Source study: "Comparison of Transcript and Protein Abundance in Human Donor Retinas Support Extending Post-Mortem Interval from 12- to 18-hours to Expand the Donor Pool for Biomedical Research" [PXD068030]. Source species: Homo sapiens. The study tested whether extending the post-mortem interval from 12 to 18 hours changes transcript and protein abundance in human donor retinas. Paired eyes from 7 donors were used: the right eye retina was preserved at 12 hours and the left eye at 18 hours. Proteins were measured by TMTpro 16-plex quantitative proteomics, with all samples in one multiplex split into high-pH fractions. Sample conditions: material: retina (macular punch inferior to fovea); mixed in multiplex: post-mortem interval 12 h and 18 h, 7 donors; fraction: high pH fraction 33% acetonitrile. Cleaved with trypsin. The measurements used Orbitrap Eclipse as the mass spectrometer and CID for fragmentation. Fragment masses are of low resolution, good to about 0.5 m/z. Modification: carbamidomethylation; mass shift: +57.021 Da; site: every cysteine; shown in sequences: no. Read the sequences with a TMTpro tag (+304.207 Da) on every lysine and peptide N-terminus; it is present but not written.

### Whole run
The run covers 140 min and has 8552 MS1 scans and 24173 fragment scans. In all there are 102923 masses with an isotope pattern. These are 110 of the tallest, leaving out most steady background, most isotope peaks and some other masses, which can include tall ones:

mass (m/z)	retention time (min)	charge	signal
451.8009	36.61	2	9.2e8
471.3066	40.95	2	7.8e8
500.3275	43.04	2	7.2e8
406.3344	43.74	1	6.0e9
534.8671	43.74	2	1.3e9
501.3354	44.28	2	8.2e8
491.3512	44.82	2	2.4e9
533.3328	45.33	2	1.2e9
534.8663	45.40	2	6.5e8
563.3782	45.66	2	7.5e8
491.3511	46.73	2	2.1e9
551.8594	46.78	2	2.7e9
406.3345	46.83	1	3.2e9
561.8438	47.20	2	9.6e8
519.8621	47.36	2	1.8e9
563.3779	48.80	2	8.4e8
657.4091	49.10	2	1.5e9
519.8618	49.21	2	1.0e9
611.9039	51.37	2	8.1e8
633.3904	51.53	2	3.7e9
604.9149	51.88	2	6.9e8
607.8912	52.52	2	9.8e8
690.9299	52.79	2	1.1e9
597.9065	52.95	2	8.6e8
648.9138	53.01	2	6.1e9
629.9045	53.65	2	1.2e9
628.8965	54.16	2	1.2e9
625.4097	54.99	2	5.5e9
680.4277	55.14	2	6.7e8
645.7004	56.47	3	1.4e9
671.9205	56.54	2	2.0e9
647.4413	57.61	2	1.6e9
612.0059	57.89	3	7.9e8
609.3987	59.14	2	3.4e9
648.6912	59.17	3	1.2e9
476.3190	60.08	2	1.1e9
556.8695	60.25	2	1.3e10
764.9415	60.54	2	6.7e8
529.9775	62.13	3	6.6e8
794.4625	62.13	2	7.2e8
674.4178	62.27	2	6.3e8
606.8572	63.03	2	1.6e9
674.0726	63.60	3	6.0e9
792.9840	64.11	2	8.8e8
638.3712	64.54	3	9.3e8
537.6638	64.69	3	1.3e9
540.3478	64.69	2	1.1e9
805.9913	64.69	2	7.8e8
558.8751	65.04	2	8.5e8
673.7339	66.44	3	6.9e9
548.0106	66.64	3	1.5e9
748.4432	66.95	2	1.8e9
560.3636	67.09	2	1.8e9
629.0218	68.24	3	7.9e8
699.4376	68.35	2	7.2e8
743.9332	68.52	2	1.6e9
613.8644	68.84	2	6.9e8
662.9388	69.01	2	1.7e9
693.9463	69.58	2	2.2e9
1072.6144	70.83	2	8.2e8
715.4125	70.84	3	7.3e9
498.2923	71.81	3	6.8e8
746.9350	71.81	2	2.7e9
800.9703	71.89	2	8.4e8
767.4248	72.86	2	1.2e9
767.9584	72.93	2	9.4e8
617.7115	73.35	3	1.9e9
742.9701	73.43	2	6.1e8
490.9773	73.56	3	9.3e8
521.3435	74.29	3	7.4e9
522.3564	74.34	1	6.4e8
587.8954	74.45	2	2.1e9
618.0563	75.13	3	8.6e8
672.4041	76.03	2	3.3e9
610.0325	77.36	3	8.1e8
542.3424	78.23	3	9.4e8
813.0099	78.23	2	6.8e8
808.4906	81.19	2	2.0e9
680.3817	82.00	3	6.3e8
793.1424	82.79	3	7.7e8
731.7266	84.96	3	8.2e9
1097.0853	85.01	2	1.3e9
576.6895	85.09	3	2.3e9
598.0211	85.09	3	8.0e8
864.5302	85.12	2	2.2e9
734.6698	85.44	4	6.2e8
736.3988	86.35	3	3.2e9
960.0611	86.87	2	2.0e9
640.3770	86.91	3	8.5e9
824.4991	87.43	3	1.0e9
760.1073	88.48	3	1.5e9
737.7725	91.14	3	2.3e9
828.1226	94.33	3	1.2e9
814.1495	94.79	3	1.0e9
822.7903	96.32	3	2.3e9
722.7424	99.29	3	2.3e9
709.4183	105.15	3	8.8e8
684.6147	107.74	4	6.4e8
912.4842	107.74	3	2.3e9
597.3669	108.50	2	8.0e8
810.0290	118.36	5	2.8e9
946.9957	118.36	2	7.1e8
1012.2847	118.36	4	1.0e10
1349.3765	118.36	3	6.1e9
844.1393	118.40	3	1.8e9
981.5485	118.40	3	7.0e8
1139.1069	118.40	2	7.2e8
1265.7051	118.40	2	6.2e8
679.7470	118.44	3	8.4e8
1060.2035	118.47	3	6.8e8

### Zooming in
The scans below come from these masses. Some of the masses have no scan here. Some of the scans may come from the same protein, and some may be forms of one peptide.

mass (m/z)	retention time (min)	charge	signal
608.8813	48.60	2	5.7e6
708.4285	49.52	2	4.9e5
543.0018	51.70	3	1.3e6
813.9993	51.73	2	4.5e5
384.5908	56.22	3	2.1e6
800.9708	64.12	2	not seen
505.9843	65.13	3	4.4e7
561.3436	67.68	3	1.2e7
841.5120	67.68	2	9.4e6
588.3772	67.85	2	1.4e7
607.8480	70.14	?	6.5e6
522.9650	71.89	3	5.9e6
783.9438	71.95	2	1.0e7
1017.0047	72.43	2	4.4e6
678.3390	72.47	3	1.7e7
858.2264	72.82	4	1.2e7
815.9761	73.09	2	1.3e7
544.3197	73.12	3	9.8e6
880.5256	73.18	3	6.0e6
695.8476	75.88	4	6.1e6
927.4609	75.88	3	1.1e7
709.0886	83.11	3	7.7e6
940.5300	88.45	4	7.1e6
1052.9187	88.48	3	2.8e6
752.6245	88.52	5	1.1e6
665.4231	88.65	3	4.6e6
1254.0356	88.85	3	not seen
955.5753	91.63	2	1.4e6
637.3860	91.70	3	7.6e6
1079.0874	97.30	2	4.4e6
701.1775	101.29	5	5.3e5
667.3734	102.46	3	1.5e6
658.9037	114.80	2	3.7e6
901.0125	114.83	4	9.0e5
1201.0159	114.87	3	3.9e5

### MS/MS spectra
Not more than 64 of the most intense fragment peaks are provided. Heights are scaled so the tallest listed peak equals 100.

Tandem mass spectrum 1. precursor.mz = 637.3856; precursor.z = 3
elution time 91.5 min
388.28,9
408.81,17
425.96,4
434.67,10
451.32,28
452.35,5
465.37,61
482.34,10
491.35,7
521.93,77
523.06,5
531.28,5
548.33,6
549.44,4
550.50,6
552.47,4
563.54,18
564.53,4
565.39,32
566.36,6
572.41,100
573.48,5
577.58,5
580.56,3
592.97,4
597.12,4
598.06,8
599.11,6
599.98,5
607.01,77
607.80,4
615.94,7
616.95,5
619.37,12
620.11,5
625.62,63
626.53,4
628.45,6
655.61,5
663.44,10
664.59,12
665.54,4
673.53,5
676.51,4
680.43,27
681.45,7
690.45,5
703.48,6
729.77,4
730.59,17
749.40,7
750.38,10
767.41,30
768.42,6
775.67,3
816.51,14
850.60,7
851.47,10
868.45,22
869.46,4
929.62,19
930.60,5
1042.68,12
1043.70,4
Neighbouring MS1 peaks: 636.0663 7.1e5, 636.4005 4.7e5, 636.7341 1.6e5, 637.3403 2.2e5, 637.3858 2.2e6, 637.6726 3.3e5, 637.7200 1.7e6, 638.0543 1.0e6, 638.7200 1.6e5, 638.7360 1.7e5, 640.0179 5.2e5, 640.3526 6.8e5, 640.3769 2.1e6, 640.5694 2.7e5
Annotated peaks:
y1 451.32
y2 565.39
y3 680.43
y4 767.41
y5 868.45
y5++ 434.67
y6++ 491.35
b4 703.48
b5 816.51
b5++ 408.81
b6 929.62
b6++ 465.37
b7 1042.68
b7++ 521.93
b8++ 572.41
b9++ 615.94
b11++ 730.59
y3-NH3 663.44
y4-H2O 749.40
y4-NH3 750.38
y5-NH3 851.47
y6-H2O++ 482.34
b8-H2O++ 563.54
b9-H2O++ 607.01
b10-H2O++ 664.59
y1 iso1 452.35
y2 iso1 566.36
y3 iso1 681.45
y4 iso1 768.42
y5 iso1 869.46
b6 iso1 930.60
b7 iso1 1043.70
Putative peptide: GIVELLLTSDNK
P(correct): 99%
Protein: Beta-galactosidase-1-like protein 2 (GLB1L2, Q8IW92)

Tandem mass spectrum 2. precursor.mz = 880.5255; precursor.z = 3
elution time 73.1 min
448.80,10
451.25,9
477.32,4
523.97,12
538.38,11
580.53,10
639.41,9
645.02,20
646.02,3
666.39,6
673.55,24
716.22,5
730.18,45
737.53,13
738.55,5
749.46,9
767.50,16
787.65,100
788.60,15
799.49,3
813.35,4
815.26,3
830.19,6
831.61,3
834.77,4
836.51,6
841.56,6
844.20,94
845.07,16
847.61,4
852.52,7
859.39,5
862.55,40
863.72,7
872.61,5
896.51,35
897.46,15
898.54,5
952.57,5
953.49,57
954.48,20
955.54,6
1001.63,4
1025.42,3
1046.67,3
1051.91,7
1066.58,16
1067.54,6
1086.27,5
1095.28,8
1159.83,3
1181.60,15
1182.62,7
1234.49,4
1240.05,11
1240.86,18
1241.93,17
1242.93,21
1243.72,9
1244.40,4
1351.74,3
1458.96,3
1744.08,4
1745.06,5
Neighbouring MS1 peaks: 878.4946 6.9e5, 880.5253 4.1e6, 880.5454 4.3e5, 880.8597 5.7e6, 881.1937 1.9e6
Annotated peaks:
y1 451.25
y2 538.38
y3 639.41
y4 799.49
y5 896.51
y5++ 448.80
y6 953.49
y6++ 477.32
y7 1066.58
y8 1181.60
y10 1351.74
b1 737.53
b4 1046.67
b4++ 523.97
b5 1159.83
b5++ 580.53
b6++ 645.02
b7++ 673.55
b8 1458.96
b8++ 730.18
b9++ 787.65
b10++ 844.20
b11 1744.08
b11++ 872.61
b14++ 1051.91
b15++ 1095.28
b15-H2O++ 1086.27
b1 iso1 738.55
y5 iso1 897.46
y6 iso1 954.48
y7 iso1 1067.54
y8 iso1 1182.62
b11 iso1 1745.06
Putative peptide: KPLVLEGIDLGPCTSK
P(correct): 99%
Protein: tRNA wybutosine-synthesizing protein 5 (TYW5, A2RUC4)

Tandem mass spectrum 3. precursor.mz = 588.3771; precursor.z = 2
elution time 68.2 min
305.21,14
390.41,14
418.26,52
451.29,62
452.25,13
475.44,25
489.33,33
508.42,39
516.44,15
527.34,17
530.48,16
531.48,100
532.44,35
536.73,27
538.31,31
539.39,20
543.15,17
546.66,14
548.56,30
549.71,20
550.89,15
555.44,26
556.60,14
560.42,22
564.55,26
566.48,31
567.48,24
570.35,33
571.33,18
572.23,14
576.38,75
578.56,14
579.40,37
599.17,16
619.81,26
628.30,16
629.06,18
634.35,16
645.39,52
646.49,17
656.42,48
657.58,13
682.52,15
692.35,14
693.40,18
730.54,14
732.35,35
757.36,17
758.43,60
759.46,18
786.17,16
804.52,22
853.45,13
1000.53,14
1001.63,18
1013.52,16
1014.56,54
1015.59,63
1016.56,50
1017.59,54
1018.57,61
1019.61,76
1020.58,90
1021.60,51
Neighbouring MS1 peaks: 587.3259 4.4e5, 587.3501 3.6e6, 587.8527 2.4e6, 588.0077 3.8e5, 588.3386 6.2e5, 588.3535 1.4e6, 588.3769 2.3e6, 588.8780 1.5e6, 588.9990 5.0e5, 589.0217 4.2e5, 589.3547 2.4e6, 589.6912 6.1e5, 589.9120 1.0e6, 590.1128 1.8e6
Annotated peaks:
y3 451.29
y5 645.39
y6 758.43
b1 418.26
b2 531.48
b6 1001.63
a1 390.41
b3 or y5-NH3 628.30
p-H2O++ 579.40
y3 iso1 452.25
b2 iso1 532.44
y5 iso1 646.49
y6 iso1 759.46
Putative peptide: LLPPYLR
P(correct): 55%
Competing matches: none of these (45%)
Protein: Nicotinamide phosphoribosyltransferase (NAMPT, P43490), if the peptide is right

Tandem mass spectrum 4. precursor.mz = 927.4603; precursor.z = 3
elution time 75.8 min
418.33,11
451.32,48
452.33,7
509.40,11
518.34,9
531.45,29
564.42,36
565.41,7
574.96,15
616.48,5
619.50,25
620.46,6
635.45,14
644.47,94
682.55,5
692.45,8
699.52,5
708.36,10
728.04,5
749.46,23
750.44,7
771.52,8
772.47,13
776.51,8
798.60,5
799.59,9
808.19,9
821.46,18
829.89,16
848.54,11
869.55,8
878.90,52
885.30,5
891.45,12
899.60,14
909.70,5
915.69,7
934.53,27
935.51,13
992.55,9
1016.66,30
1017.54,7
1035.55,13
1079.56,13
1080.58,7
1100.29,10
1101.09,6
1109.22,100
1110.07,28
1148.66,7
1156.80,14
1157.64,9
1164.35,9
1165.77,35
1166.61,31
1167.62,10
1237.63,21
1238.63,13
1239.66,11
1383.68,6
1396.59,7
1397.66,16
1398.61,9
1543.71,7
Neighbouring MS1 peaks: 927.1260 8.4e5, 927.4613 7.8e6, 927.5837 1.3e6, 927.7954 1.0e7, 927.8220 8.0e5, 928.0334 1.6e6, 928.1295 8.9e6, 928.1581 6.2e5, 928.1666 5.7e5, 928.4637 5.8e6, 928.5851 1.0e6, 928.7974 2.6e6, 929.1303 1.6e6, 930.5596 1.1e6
Annotated peaks:
y1 451.32
y2 564.42
y3 635.45
y4 749.46
y6 992.55
y7 1079.56
y8 1239.66
y10 1383.68
y10++ 692.45
y11 1543.71
y11++ 772.47
y12++ 808.19
b4 708.36
b5 821.46
b6 934.53
b7 1035.55
b7++ 518.34
b9 1237.63
b9++ 619.50
b10 1397.66
b10++ 699.52
b11++ 728.04
b12++ 771.52
b16++ 1016.66
b18++ 1109.22
b19++ 1165.77
b8-H2O 1148.66
b19-H2O++ 1156.80
y1 iso1 452.33
y2 iso1 565.41
y4 iso1 750.44
b6 iso1 935.51
y7 iso1 1080.58
b9 iso1 1238.63
b10 iso1 1398.61
Putative peptide: GMSQLITMACGSCSNENALK
P(correct): 99%
Protein: 4-aminobutyrate aminotransferase, mitochondrial (ABAT, P80404)

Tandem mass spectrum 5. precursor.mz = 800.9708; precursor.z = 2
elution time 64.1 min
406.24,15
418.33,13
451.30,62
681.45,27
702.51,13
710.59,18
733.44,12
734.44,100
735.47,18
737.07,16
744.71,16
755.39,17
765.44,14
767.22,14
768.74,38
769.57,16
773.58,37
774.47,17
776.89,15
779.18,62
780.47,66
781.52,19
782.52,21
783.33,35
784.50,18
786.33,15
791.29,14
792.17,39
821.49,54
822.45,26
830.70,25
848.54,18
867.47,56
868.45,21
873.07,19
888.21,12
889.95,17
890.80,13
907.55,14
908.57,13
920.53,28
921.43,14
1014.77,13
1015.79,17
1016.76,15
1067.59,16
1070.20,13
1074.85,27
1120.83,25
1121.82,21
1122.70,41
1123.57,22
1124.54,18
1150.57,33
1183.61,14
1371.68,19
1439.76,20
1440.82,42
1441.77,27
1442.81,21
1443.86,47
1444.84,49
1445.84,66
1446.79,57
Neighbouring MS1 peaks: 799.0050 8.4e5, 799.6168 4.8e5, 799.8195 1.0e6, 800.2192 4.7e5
Annotated peaks:
y1 451.30
y3 734.44
y4 821.49
y5 920.53
y6 1067.59
b1 406.24
b3 681.45
b4 780.47
b5 867.47
b7 1150.57
p-H2O++ 792.17
y3 iso1 735.47
b4 iso1 781.52
y4 iso1 822.45
b5 iso1 868.45
y5 iso1 921.43
Putative peptide: TQFVSPWK
P(correct): 99%
Protein: AP-3 complex subunit beta-1 (AP3B1, O00203)

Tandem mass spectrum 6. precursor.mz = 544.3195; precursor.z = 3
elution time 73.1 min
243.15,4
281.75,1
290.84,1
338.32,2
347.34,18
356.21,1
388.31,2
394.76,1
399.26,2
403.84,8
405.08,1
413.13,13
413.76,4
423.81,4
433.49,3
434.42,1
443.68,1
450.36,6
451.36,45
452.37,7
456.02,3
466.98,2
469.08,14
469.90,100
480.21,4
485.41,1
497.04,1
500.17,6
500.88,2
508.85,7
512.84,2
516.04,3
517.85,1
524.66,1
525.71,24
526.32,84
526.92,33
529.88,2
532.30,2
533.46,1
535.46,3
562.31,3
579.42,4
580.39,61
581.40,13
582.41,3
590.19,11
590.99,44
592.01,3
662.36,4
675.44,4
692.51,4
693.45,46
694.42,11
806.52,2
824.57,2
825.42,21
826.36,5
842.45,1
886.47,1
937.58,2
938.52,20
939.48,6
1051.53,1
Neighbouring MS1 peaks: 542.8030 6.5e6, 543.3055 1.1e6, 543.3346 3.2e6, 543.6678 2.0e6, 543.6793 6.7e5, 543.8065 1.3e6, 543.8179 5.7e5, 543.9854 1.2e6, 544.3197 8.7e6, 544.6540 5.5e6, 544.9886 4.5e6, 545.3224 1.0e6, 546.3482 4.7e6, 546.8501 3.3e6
Annotated peaks:
y1 451.36
y2 580.39
y3 693.45
y3++ 347.34
y4 806.52
y4++ 403.84
b3 662.36
b4 825.42
b4++ 413.13
b5 938.52
b5++ 469.90
b6++ 526.32
b7++ 590.99
y2-H2O 562.31
y3-H2O 675.44
y1 iso1 452.37
y2 iso1 581.40
y3 iso1 694.42
b4 iso1 826.36
b5 iso1 939.48
Putative peptide: GWNYILEK
P(correct): 85%
Competing matches: none of these (15%)
Protein: Nicotinamide phosphoribosyltransferase (NAMPT, P43490)

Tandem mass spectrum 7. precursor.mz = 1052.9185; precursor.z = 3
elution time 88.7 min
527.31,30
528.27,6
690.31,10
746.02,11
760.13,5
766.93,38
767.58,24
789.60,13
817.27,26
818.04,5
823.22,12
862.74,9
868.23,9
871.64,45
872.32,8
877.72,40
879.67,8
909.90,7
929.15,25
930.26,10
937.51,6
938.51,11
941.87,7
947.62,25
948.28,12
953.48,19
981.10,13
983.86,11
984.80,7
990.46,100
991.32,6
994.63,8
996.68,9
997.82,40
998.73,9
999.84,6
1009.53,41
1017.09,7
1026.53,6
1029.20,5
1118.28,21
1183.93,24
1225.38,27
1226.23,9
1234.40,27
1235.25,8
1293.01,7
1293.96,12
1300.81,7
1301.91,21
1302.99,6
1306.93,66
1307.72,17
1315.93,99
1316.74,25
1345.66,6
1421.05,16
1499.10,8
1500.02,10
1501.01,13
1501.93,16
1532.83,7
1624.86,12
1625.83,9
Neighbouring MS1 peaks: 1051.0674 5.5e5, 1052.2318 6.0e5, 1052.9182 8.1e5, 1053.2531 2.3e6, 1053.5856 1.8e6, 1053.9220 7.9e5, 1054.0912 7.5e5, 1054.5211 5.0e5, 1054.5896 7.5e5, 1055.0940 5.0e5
Annotated peaks:
y5 527.31
y6 690.31
y11 1300.81
y14 1624.86
y15++ 1029.20
y20++ 1345.66
b5 937.51
b7 1532.83
b7++ 766.93
b9++ 879.67
b10++ 929.15
b11++ 997.82
b13++ 1118.28
b13+++ 746.02
b14++ 1183.93
b14+++ 789.60
b15++ 1234.40
b15+++ 823.22
b16++ 1315.93
b16+++ 877.72
b17+++ 909.90
b18++ 1421.05
b18+++ 947.62
b19+++ 990.46
b20+++ 1009.53
b15-H2O++ 1225.38
b16-H2O++ 1306.93
y5 iso1 528.27
y14 iso1 1625.83
Putative peptide: YLEVQYKPQVHIQMTYPLQGL
P(correct): 99%
Protein: Cell adhesion molecule 1 (CADM1, Q9BY67)

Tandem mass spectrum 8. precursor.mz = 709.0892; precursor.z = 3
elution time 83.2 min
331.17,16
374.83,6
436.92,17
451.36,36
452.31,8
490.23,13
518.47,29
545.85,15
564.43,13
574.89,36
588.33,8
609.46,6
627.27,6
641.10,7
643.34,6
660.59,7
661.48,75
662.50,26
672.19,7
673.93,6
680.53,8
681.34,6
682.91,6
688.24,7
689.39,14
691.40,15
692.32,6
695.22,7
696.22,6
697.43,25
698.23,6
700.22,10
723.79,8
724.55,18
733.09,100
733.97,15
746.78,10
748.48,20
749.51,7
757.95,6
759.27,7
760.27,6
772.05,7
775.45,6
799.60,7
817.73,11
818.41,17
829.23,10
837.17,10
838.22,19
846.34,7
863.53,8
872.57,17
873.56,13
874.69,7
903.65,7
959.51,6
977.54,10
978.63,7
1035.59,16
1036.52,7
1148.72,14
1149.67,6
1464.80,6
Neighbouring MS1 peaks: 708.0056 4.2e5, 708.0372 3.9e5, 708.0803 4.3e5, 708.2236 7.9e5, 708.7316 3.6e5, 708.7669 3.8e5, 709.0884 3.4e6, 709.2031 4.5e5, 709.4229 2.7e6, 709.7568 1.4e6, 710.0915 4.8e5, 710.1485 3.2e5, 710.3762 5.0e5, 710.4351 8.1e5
Annotated peaks:
y1 451.36
y2 564.43
y3 661.48
y3++ 331.17
y4 748.48
y4++ 374.83
y5 863.53
y6 977.54
y7++ 545.85
y8++ 627.27
b3 588.33
b6 872.57
b6++ 436.92
b7 1035.59
b7++ 518.47
b8 1148.72
b8++ 574.89
b10++ 689.39
b11 1464.80
b11++ 733.09
b13++ 838.22
y6-H2O 959.51
b10-H2O++ 680.53
b13-H2O++ 829.23
y1 iso1 452.31
y3 iso1 662.50
y4 iso1 749.51
y6 iso1 978.63
b7 iso1 1036.52
b8 iso1 1149.67
Putative peptide: GLIGNLYLNDSPLK
P(correct): 99%
Protein: Beta-galactosidase-1-like protein 2 (GLB1L2, Q8IW92)

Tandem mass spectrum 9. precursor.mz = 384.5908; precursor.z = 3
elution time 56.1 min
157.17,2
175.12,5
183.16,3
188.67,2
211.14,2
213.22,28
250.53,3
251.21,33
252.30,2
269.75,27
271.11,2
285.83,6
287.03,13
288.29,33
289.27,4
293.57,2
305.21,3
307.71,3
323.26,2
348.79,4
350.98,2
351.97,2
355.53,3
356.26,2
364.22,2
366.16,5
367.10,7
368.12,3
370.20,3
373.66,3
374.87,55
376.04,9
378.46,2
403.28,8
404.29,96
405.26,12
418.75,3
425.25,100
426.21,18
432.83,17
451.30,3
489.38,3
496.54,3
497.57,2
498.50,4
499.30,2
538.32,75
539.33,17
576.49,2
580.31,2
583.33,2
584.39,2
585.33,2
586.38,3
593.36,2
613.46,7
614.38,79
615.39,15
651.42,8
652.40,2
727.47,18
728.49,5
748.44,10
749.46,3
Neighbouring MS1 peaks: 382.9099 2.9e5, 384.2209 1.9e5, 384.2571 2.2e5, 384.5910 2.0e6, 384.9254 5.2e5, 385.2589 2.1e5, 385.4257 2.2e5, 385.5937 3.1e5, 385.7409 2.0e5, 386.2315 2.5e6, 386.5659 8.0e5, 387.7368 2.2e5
Annotated peaks:
y1 175.12
y2 288.29
y3 425.25
y3++ 213.22
y4 538.32
y4++ 269.75
y5 651.42
y6 748.44
y6++ 374.87
b1 404.29
b2++ 251.21
b3 614.38
b4 727.47
b4++ 364.22
b5++ 432.83
b6++ 489.38
a3 586.38
b1 iso1 405.26
y3 iso1 426.21
y4 iso1 539.33
b3 iso1 615.39
y5 iso1 652.40
b4 iso1 728.49
y6 iso1 749.46
Putative peptide: VPLLHLR
P(correct): 99%
Protein: Rho GTPase-activating protein 32 (ARHGAP32, A7KAX9)

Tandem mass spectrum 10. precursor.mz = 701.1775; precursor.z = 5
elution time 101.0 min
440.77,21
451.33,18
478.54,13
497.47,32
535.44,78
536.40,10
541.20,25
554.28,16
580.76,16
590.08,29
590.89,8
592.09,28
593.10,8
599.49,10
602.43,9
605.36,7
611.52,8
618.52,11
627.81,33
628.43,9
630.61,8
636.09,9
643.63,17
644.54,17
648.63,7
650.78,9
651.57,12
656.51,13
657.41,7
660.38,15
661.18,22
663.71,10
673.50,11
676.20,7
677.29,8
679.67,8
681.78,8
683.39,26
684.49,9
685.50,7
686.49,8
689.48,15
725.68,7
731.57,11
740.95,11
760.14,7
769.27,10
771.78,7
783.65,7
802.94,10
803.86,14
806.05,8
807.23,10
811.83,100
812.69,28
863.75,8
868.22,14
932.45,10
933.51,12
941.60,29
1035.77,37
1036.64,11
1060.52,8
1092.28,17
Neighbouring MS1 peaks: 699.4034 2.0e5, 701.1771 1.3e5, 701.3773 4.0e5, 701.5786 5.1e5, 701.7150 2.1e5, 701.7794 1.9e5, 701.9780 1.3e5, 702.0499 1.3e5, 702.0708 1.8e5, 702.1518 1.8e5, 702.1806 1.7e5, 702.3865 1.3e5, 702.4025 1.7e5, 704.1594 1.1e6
Annotated peaks:
y5 689.48
y8 932.45
y9 1060.52
y10++ 599.49
y15++ 868.22
y18++ 1035.77
y19++ 1092.28
b7++ 535.44
b8++ 592.09
b14+++ 627.81
b9++ or b15+++ 660.38
y14++ or y21+++ 811.83
Putative peptide: GRPEPLDLHLGMFLPTLLHQATAEQQER
P(correct): 80%
Competing matches: none of these (20%)
Protein: Isoform 2 of Peroxisomal acyl-coenzyme A oxidase 1 (ACOX1, Q15067-2) (or a close relative), if the peptide is right

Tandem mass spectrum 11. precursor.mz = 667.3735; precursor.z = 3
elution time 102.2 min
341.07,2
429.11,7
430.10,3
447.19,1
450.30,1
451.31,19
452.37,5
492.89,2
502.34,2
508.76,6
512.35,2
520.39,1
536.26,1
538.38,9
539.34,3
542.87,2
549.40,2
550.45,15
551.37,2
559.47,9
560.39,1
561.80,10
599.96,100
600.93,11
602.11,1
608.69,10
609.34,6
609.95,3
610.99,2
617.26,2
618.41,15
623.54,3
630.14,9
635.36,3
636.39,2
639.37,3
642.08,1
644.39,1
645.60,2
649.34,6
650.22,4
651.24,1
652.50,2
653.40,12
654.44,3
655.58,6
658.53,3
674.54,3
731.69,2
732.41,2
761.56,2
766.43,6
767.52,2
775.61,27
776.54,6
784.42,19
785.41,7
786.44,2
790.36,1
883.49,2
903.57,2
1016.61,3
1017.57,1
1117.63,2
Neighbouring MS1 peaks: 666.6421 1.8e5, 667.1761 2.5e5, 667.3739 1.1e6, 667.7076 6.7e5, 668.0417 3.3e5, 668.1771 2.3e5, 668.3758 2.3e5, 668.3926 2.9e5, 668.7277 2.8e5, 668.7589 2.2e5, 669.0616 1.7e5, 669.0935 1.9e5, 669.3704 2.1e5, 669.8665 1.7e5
Annotated peaks:
y1 451.31
y2 538.38
y3 653.40
y4 784.42
b5 903.57
b6 1016.61
b6++ 508.76
b7++ 559.47
b8++ 608.69
b9++ 674.54
b11++ 775.61
y3-H2O 635.36
b7-H2O++ 550.45
b8-H2O++ 599.96
y1 iso1 452.37
y2 iso1 539.34
y3-H2O iso1 636.39
y3 iso1 654.44
y4 iso1 785.41
b6 iso1 1017.57
Putative peptide: PLCDLLTVMDSK
P(correct): 99%
Protein: Importin subunit alpha-6 (KPNA5, O15131) (or a close relative)

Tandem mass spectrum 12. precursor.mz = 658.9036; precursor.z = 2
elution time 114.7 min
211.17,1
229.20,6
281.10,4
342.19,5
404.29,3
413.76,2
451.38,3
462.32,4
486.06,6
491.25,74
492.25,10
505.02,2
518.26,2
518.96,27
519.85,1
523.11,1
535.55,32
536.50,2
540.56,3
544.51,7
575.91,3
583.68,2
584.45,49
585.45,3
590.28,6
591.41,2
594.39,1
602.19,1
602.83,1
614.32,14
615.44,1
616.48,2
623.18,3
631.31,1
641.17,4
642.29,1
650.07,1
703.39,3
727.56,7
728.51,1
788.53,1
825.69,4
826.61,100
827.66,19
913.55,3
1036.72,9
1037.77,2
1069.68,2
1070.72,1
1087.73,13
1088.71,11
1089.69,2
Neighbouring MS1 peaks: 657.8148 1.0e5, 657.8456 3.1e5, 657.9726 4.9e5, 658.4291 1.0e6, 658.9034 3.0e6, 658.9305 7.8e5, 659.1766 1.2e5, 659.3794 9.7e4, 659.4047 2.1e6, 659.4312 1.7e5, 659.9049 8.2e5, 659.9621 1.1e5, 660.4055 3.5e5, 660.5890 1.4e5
Annotated peaks:
y2 281.10
y4 491.25
y5 590.28
y6 703.39
y8 913.55
b1 404.29
b3 614.32
b4 727.56
b5 826.61
b7 1036.72
y4 iso1 492.25
y5 iso1 591.41
b3 iso1 615.44
b4 iso1 728.51
b5 iso1 827.66
b7 iso1 1037.77
Putative peptide: VPIIVPIMM
P(correct): 99%
Protein: AP-3 complex subunit beta-1 (AP3B1, O00203) (or a close relative)

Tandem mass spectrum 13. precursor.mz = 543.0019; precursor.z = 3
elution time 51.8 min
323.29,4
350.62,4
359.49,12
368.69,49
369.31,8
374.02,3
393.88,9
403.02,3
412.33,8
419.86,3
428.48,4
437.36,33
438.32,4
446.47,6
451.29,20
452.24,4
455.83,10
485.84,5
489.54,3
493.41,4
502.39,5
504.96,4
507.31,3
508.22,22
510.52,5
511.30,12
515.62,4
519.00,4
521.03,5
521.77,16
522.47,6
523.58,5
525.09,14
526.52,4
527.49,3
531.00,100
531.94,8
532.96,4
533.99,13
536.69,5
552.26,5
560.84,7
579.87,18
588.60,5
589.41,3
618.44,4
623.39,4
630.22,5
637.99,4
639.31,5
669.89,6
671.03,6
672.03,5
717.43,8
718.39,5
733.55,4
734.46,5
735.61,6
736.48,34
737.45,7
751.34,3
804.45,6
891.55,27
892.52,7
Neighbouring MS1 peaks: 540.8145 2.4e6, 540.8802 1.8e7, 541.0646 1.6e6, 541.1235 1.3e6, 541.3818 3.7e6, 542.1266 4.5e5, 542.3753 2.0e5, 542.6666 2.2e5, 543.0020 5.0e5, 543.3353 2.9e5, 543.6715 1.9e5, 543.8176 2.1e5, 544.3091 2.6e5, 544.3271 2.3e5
Annotated peaks:
y1 451.29
y2 552.26
y3 639.31
y4 736.48
y4++ 368.69
y6++ 455.83
b4 717.43
b5 804.45
b6 891.55
b5-H2O++ 393.88
b6-H2O++ 437.36
b9-H2O++ 579.87
y1 iso1 452.24
y4 iso1 737.45
Putative peptide: SLLVSSPSTK
P(correct): 99%
Protein: Rho GTPase-activating protein 32 (ARHGAP32, A7KAX9)

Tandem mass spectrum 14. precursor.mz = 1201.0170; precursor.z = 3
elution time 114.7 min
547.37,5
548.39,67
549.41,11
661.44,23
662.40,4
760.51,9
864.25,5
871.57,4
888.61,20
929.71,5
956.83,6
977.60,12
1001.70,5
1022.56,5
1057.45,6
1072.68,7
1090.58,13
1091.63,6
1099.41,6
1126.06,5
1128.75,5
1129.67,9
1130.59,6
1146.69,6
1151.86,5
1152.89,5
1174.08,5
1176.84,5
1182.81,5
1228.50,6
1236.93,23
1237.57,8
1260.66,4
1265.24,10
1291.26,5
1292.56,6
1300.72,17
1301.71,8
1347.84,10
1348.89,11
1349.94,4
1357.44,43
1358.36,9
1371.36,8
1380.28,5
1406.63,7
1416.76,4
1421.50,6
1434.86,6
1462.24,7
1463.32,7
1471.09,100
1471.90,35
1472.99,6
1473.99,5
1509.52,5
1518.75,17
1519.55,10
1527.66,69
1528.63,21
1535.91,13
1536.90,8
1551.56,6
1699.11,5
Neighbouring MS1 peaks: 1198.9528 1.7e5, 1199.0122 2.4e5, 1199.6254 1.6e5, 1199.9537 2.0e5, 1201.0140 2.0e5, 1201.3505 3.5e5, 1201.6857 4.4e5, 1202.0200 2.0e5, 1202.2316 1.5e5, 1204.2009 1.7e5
Annotated peaks:
y3 661.44
y4 760.51
y5 888.61
y6 1001.70
y8 1129.67
b7 977.60
b8 1090.58
b10 1260.66
b11 1347.84
b12 1434.86
b13 1535.91
b21++ 1236.93
b22++ 1265.24
b23++ 1300.72
b24++ 1357.44
b25++ 1421.50
b26++ 1471.09
y5-NH3 871.57
b12-H2O 1416.76
y2 or b2 548.39
y27++ or b27++ 1527.66
y3 iso1 662.40
b8 iso1 1091.63
y8 iso1 1130.59
b13 iso1 1536.90
Putative peptide: NEGVSSVLLGSSTPEQLIENLGAIQVLPK
P(correct): 90%
Protein: Voltage-gated potassium channel subunit beta-1 (KCNAB1, Q14722)

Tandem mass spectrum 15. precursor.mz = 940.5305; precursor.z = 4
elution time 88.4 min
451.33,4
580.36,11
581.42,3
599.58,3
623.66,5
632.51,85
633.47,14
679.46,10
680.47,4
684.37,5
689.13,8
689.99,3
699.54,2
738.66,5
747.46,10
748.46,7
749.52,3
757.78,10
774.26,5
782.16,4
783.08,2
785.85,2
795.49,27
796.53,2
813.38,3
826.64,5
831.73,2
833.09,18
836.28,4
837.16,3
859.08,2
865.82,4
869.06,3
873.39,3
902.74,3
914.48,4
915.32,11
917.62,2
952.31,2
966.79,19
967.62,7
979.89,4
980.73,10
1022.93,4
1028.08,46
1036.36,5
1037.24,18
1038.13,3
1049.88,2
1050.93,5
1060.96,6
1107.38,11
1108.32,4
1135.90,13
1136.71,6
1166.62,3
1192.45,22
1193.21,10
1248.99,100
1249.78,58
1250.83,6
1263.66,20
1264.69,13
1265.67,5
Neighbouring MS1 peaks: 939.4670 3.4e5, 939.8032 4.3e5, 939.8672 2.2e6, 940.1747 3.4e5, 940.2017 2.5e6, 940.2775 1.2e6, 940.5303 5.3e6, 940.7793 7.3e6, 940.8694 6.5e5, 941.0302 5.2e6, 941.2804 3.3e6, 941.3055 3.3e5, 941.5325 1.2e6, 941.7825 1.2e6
Annotated peaks:
y1 451.33
y2 580.36
y3 679.46
y4 826.64
y7 1166.62
y8 1263.66
y8++ 632.51
y9++ 689.13
b14++ 966.79
b17++ 1107.38
b18++ 1135.90
b19++ 1192.45
b20++ 1248.99
y2 iso1 581.42
y3 iso1 680.47
y8 iso1 1264.69
Putative peptide: LIQQPQNASMFVNRPALGILPPENFVEK
P(correct): 99%
Protein: 4-aminobutyrate aminotransferase, mitochondrial (ABAT, P80404)

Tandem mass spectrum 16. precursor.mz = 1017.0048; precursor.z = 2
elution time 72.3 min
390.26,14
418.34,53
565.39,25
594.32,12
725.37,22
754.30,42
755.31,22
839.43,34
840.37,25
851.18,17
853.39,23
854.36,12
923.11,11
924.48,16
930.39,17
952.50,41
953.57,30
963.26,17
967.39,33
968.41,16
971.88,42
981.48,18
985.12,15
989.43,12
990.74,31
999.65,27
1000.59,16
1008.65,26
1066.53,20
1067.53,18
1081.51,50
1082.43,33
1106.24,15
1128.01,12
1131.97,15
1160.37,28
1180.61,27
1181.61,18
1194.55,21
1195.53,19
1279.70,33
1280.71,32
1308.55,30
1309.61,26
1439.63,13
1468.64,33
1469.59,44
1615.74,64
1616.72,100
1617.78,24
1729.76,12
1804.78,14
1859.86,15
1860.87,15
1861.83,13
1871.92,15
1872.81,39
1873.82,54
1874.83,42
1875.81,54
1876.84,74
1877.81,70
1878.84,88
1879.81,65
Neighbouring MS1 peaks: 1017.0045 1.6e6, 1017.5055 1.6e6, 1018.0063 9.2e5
Annotated peaks:
y5 594.32
y6 754.30
y7 853.39
y8 967.39
y9 1081.51
y10 1194.55
y11 1308.55
y12 1468.64
y13 1615.74
b1 418.34
b2 565.39
b3 725.37
b4 839.43
b5 952.50
b6 1066.53
b7 1180.61
b8 1279.70
b9 1439.63
a1 390.26
a5 924.48
y6 iso1 755.31
y7 iso1 854.36
b5 iso1 953.57
y8 iso1 968.41
y9 iso1 1082.43
b7 iso1 1181.61
y10 iso1 1195.53
b8 iso1 1280.71
y11 iso1 1309.61
Putative peptide: LFCNINNVCNFASR
P(correct): 99%
Protein: Collagen alpha-1(IV) chain (COL4A1, P02462)

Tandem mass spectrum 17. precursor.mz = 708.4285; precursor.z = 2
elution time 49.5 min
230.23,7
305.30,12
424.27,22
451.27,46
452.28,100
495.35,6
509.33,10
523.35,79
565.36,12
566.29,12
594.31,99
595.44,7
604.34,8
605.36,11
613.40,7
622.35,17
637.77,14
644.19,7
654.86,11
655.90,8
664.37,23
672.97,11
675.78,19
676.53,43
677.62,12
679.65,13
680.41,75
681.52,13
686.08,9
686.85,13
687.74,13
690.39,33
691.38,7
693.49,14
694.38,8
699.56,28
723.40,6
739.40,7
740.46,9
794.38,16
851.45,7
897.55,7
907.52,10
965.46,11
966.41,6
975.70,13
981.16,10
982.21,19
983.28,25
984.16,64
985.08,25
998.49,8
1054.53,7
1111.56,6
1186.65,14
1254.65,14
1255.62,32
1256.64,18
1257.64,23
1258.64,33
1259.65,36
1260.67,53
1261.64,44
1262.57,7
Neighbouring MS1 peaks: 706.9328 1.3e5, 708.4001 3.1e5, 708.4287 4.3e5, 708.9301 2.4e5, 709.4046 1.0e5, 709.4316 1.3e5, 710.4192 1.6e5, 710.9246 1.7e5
Annotated peaks:
y1 451.27
y2 565.36
y3 693.49
y4 794.38
y5 907.52
y6 1054.53
b2 509.33
b3 622.35
b4 723.40
b5 851.45
b6 965.46
b3-H2O 604.34
a3 594.31
p-H2O++ 699.56
y3 iso1 694.38
b6 iso1 966.41
Putative peptide: GFLTQNK
P(correct): 99%
Protein: Four and a half LIM domains protein 5 (FHL5, Q5TD97)

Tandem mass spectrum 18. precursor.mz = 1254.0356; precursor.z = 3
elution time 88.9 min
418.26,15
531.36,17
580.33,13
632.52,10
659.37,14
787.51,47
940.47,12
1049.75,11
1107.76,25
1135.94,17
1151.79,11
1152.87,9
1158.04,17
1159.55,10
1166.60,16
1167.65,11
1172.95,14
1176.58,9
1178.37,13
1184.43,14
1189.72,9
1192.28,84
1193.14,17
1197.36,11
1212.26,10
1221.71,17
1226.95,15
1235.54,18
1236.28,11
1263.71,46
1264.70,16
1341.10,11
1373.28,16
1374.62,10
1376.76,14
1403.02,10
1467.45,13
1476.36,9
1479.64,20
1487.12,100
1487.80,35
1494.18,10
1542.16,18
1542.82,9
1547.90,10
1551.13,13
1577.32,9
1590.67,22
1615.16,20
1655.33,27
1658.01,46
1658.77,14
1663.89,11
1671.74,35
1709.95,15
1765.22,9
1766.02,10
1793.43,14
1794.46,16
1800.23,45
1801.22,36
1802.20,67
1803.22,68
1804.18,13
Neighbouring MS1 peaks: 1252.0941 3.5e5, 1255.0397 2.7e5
Annotated peaks:
y2 580.33
y5 940.47
y7 1166.60
y8 1263.71
y8++ 632.52
y9 1376.76
y16++ 1049.75
y18++ 1172.95
y22++ 1374.62
y24++ 1487.12
y25++ 1551.13
y26++ 1615.16
y27++ 1671.74
b1 418.26
b2 531.36
b3 659.37
b4 787.51
b18++ 1135.94
b19++ 1192.28
b24++ 1467.45
b26++ 1590.67
b27++ 1655.33
y7 iso1 1167.65
y8 iso1 1264.70
Putative peptide: LIQQPQNASMFVNRPALGILPPENFVEK picked at isotope +1
P(correct): 70%
Competing matches: LIQQPQNASMFVN[Deamidated]RPALGILPPENFVEK (15%); LIQQPQN[Deamidated]ASMFVNRPALGILPPENFVEK (10%)
Protein: 4-aminobutyrate aminotransferase, mitochondrial (ABAT, P80404)

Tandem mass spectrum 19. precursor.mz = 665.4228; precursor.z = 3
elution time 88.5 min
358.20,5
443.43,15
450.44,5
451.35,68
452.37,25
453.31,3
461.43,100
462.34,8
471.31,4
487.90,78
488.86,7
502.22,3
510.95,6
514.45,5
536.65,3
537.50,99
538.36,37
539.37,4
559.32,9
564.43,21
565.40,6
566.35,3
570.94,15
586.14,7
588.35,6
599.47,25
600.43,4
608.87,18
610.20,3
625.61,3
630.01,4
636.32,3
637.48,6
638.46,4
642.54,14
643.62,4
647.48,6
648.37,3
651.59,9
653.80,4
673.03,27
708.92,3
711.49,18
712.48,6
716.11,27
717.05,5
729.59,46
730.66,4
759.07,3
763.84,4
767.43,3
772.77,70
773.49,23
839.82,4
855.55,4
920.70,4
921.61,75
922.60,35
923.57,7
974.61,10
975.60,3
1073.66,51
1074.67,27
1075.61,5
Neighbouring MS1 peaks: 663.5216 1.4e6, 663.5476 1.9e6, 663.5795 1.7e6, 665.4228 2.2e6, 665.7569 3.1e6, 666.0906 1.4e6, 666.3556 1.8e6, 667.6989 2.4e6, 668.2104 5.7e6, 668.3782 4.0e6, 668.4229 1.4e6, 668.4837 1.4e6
Annotated peaks:
y1 451.35
y2 564.43
y3 711.49
y5 921.61
y5++ 461.43
y6++ 510.95
y9++ 625.61
b7 974.61
b7++ 487.90
b8 1073.66
b8++ 537.50
b10++ 642.54
b11++ 716.11
b12++ 772.77
b3-NH3 599.47
b6-H2O++ 443.43
y2 iso1 565.40
b3-NH3 iso1 600.43
y3 iso1 712.48
y5 iso1 922.60
b7 iso1 975.60
b8 iso1 1074.67
Putative peptide: VVIETGAVPIFIK
P(correct): 99%
Protein: Importin subunit alpha-6 (KPNA5, O15131)

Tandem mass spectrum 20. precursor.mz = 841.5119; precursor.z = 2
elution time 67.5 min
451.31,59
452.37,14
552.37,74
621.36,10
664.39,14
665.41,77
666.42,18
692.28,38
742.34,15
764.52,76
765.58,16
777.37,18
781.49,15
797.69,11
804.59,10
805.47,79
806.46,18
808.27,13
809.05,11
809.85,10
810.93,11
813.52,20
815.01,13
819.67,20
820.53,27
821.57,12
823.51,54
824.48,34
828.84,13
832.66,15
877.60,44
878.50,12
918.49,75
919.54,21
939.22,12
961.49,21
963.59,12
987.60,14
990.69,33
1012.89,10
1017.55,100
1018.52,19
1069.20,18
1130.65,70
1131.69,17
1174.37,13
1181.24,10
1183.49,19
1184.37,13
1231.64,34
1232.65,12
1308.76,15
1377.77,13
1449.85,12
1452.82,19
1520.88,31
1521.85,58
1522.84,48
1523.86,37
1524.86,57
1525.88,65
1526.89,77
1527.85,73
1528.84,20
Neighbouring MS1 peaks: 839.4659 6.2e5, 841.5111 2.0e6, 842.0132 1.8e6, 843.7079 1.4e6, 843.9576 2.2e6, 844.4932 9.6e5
Annotated peaks:
y1 451.31
y3 621.36
y5 805.47
y6 918.49
y7 1017.55
b3 665.41
b4 764.52
b5 877.60
b9 1231.64
p-H2O++ 832.66
y1 iso1 452.37
b3 iso1 666.42
b4 iso1 765.58
y5 iso1 806.46
b5 iso1 878.50
y6 iso1 919.54
y7 iso1 1018.52
b9 iso1 1232.65
Putative peptide: DNMVLAILGK
P(correct): 85%
Competing matches: DNMVLIALGK (10%)
Protein: Voltage-gated delayed rectifier potassium channel KCNH4 (KCNH4, Q9UQ05)

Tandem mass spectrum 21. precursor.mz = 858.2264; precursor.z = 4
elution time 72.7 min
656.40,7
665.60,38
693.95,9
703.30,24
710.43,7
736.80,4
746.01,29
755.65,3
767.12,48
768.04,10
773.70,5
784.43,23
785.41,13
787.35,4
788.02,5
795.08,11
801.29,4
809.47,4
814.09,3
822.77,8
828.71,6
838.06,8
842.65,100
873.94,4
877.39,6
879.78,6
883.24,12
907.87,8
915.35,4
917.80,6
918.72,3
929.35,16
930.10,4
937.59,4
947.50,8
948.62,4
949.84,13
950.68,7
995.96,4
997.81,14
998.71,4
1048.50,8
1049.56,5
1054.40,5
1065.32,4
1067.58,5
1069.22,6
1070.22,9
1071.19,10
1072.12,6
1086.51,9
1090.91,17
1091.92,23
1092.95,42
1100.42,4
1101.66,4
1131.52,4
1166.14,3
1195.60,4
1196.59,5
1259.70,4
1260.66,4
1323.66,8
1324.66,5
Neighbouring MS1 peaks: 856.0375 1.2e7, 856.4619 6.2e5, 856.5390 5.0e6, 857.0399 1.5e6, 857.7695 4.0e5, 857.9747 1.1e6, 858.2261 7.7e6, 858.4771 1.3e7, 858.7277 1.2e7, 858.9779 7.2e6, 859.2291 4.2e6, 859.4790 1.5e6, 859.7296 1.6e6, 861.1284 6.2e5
Compared with scan 7, this peptide measures about 273.14 Da heavier. The peaks in common include scan 7's b5, b7++, b11++ and b13+++.
Annotated peaks:
y7 784.43
y8 947.50
y9 1048.50
y10 1195.60
y13++ 787.35
y16++ 949.84
y20+++ 907.87
b3 710.43
b4 809.47
b5 937.59
b6 1100.42
b7++ 767.12
b11++ 997.81
b11+++ 665.60
b12+++ 703.30
b13+++ 746.01
b14+++ 795.08
b10++ or y8-H2O 929.35
y7 iso1 785.41
y8 iso1 948.62
y9 iso1 1049.56
Putative peptide: YLEVQYKPQVHIQM[Oxidation]TYPLQGLTR
P(correct): 99%
Protein: Cell adhesion molecule 1 (CADM1, Q9BY67)

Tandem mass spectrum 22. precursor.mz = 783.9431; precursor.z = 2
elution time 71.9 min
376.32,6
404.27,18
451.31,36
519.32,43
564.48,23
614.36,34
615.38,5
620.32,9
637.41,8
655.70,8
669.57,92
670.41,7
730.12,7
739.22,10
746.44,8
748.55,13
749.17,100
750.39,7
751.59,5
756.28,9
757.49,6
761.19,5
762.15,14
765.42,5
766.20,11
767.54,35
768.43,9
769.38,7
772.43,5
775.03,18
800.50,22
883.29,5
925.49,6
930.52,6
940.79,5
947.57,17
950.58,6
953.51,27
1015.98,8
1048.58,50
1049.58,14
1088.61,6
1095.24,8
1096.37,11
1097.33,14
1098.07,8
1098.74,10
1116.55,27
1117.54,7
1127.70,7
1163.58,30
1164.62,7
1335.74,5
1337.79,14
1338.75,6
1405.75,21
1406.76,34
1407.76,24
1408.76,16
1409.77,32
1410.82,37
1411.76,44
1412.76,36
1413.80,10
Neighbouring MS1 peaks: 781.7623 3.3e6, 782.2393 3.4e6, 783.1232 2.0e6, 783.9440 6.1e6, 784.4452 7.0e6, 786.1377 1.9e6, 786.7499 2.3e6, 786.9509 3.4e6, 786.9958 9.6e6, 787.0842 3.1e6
Annotated peaks:
y1 451.31
y2 614.36
y3 800.50
y4 947.57
y5 1048.58
y6 1163.58
b1 404.27
b2 519.32
b3 620.32
b4 767.54
b5 953.51
b6 1116.55
y4-NH3 930.52
a1 376.32
a5 925.49
a6 1088.61
p-H2O++ 775.03
y2 iso1 615.38
b4 iso1 768.43
y5 iso1 1049.58
b6 iso1 1117.54
y6 iso1 1164.62
Putative peptide: VDTFWYK
P(correct): 99%
Protein: Laforin (EPM2A, O95278)

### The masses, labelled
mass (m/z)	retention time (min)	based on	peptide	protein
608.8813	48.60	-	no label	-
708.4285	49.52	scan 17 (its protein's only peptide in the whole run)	GFLTQNK	FHL5 (rests on one peptide)
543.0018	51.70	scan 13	SLLVSSPSTK	ARHGAP32
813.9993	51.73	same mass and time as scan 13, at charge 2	SLLVSSPSTK	ARHGAP32
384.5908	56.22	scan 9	VPLLHLR	ARHGAP32
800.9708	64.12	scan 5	TQFVSPWK	AP3B1
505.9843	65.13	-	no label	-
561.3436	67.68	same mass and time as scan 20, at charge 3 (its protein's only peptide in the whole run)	DNMVLAILGK	KCNH4 (rests on one peptide)
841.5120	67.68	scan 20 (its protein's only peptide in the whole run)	DNMVLAILGK	KCNH4 (rests on one peptide)
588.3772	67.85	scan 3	LLPPYLR (uncertain)	NAMPT, if the peptide is right
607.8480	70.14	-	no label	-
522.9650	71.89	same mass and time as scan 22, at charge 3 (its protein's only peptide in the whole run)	VDTFWYK	EPM2A (rests on one peptide)
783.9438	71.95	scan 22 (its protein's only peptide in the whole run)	VDTFWYK	EPM2A (rests on one peptide)
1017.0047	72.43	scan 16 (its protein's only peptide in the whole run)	LFCNINNVCNFASR	COL4A1 (rests on one peptide)
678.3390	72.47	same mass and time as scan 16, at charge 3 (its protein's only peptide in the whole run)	LFCNINNVCNFASR	COL4A1 (rests on one peptide)
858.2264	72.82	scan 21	YLEVQYKPQVHIQM[Oxidation]TYPLQGLTR	CADM1
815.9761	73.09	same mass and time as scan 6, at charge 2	GWNYILEK	NAMPT
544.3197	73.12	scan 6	GWNYILEK	NAMPT
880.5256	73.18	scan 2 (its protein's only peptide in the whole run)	KPLVLEGIDLGPCTSK	TYW5 (rests on one peptide)
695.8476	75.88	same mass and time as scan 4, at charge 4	GMSQLITMACGSCSNENALK	ABAT
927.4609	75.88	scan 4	GMSQLITMACGSCSNENALK	ABAT
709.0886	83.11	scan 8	GLIGNLYLNDSPLK	GLB1L2
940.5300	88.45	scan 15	LIQQPQNASMFVNRPALGILPPENFVEK	ABAT
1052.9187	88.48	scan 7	YLEVQYKPQVHIQMTYPLQGL	CADM1
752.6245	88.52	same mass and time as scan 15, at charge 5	LIQQPQNASMFVNRPALGILPPENFVEK	ABAT
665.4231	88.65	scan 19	VVIETGAVPIFIK	KPNA5
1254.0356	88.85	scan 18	LIQQPQNASMFVNRPALGILPPENFVEK picked at isotope +1 (uncertain)	ABAT
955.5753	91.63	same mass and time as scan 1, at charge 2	GIVELLLTSDNK	GLB1L2
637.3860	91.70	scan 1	GIVELLLTSDNK	GLB1L2
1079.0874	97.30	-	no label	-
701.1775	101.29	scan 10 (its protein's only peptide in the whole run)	GRPEPLDLHLGMFLPTLLHQATAEQQER (uncertain)	ACOX1 (or a close relative), if the peptide is right (rests on one peptide)
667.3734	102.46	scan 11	PLCDLLTVMDSK	KPNA5 (or a close relative)
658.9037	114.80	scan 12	VPIIVPIMM	AP3B1 (or a close relative)
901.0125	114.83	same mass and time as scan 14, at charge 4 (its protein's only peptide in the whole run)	NEGVSSVLLGSSTPEQLIENLGAIQVLPK	KCNAB1 (rests on one peptide)
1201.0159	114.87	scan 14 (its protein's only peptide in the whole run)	NEGVSSVLLGSSTPEQLIENLGAIQVLPK	KCNAB1 (rests on one peptide)

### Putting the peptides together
- Scans 1 and 8: 2 peptides of Beta-galactosidase-1-like protein 2 (GLB1L2, Q8IW92). These scans cover residues 223-234 and 503-516 of its 636 residues.
- Scans 4, 15 and 18: 2 peptides of 4-aminobutyrate aminotransferase, mitochondrial (ABAT, P80404). These scans cover residues 115-142 and 154-173 of its 500 residues.
- Scans 5 and 12: 2 peptides of AP-3 complex subunit beta-1 (AP3B1, O00203). These scans cover residues 144-152 and 254-261 of its 1094 residues. 1 of the peptides could also come from a close relative.
- Scans 7 and 21: 2 peptides of Cell adhesion molecule 1 (CADM1, Q9BY67). These scans cover residues 236-258 of its 442 residues.
- Scans 9 and 13: 2 peptides of Rho GTPase-activating protein 32 (ARHGAP32, A7KAX9). These scans cover residues 587-596 and 1392-1398 of its 2087 residues.
- Scans 11 and 19: 2 peptides of Importin subunit alpha-6 (KPNA5, O15131). These scans cover residues 165-177 and 428-439 of its 539 residues. 1 of the peptides could also come from a close relative.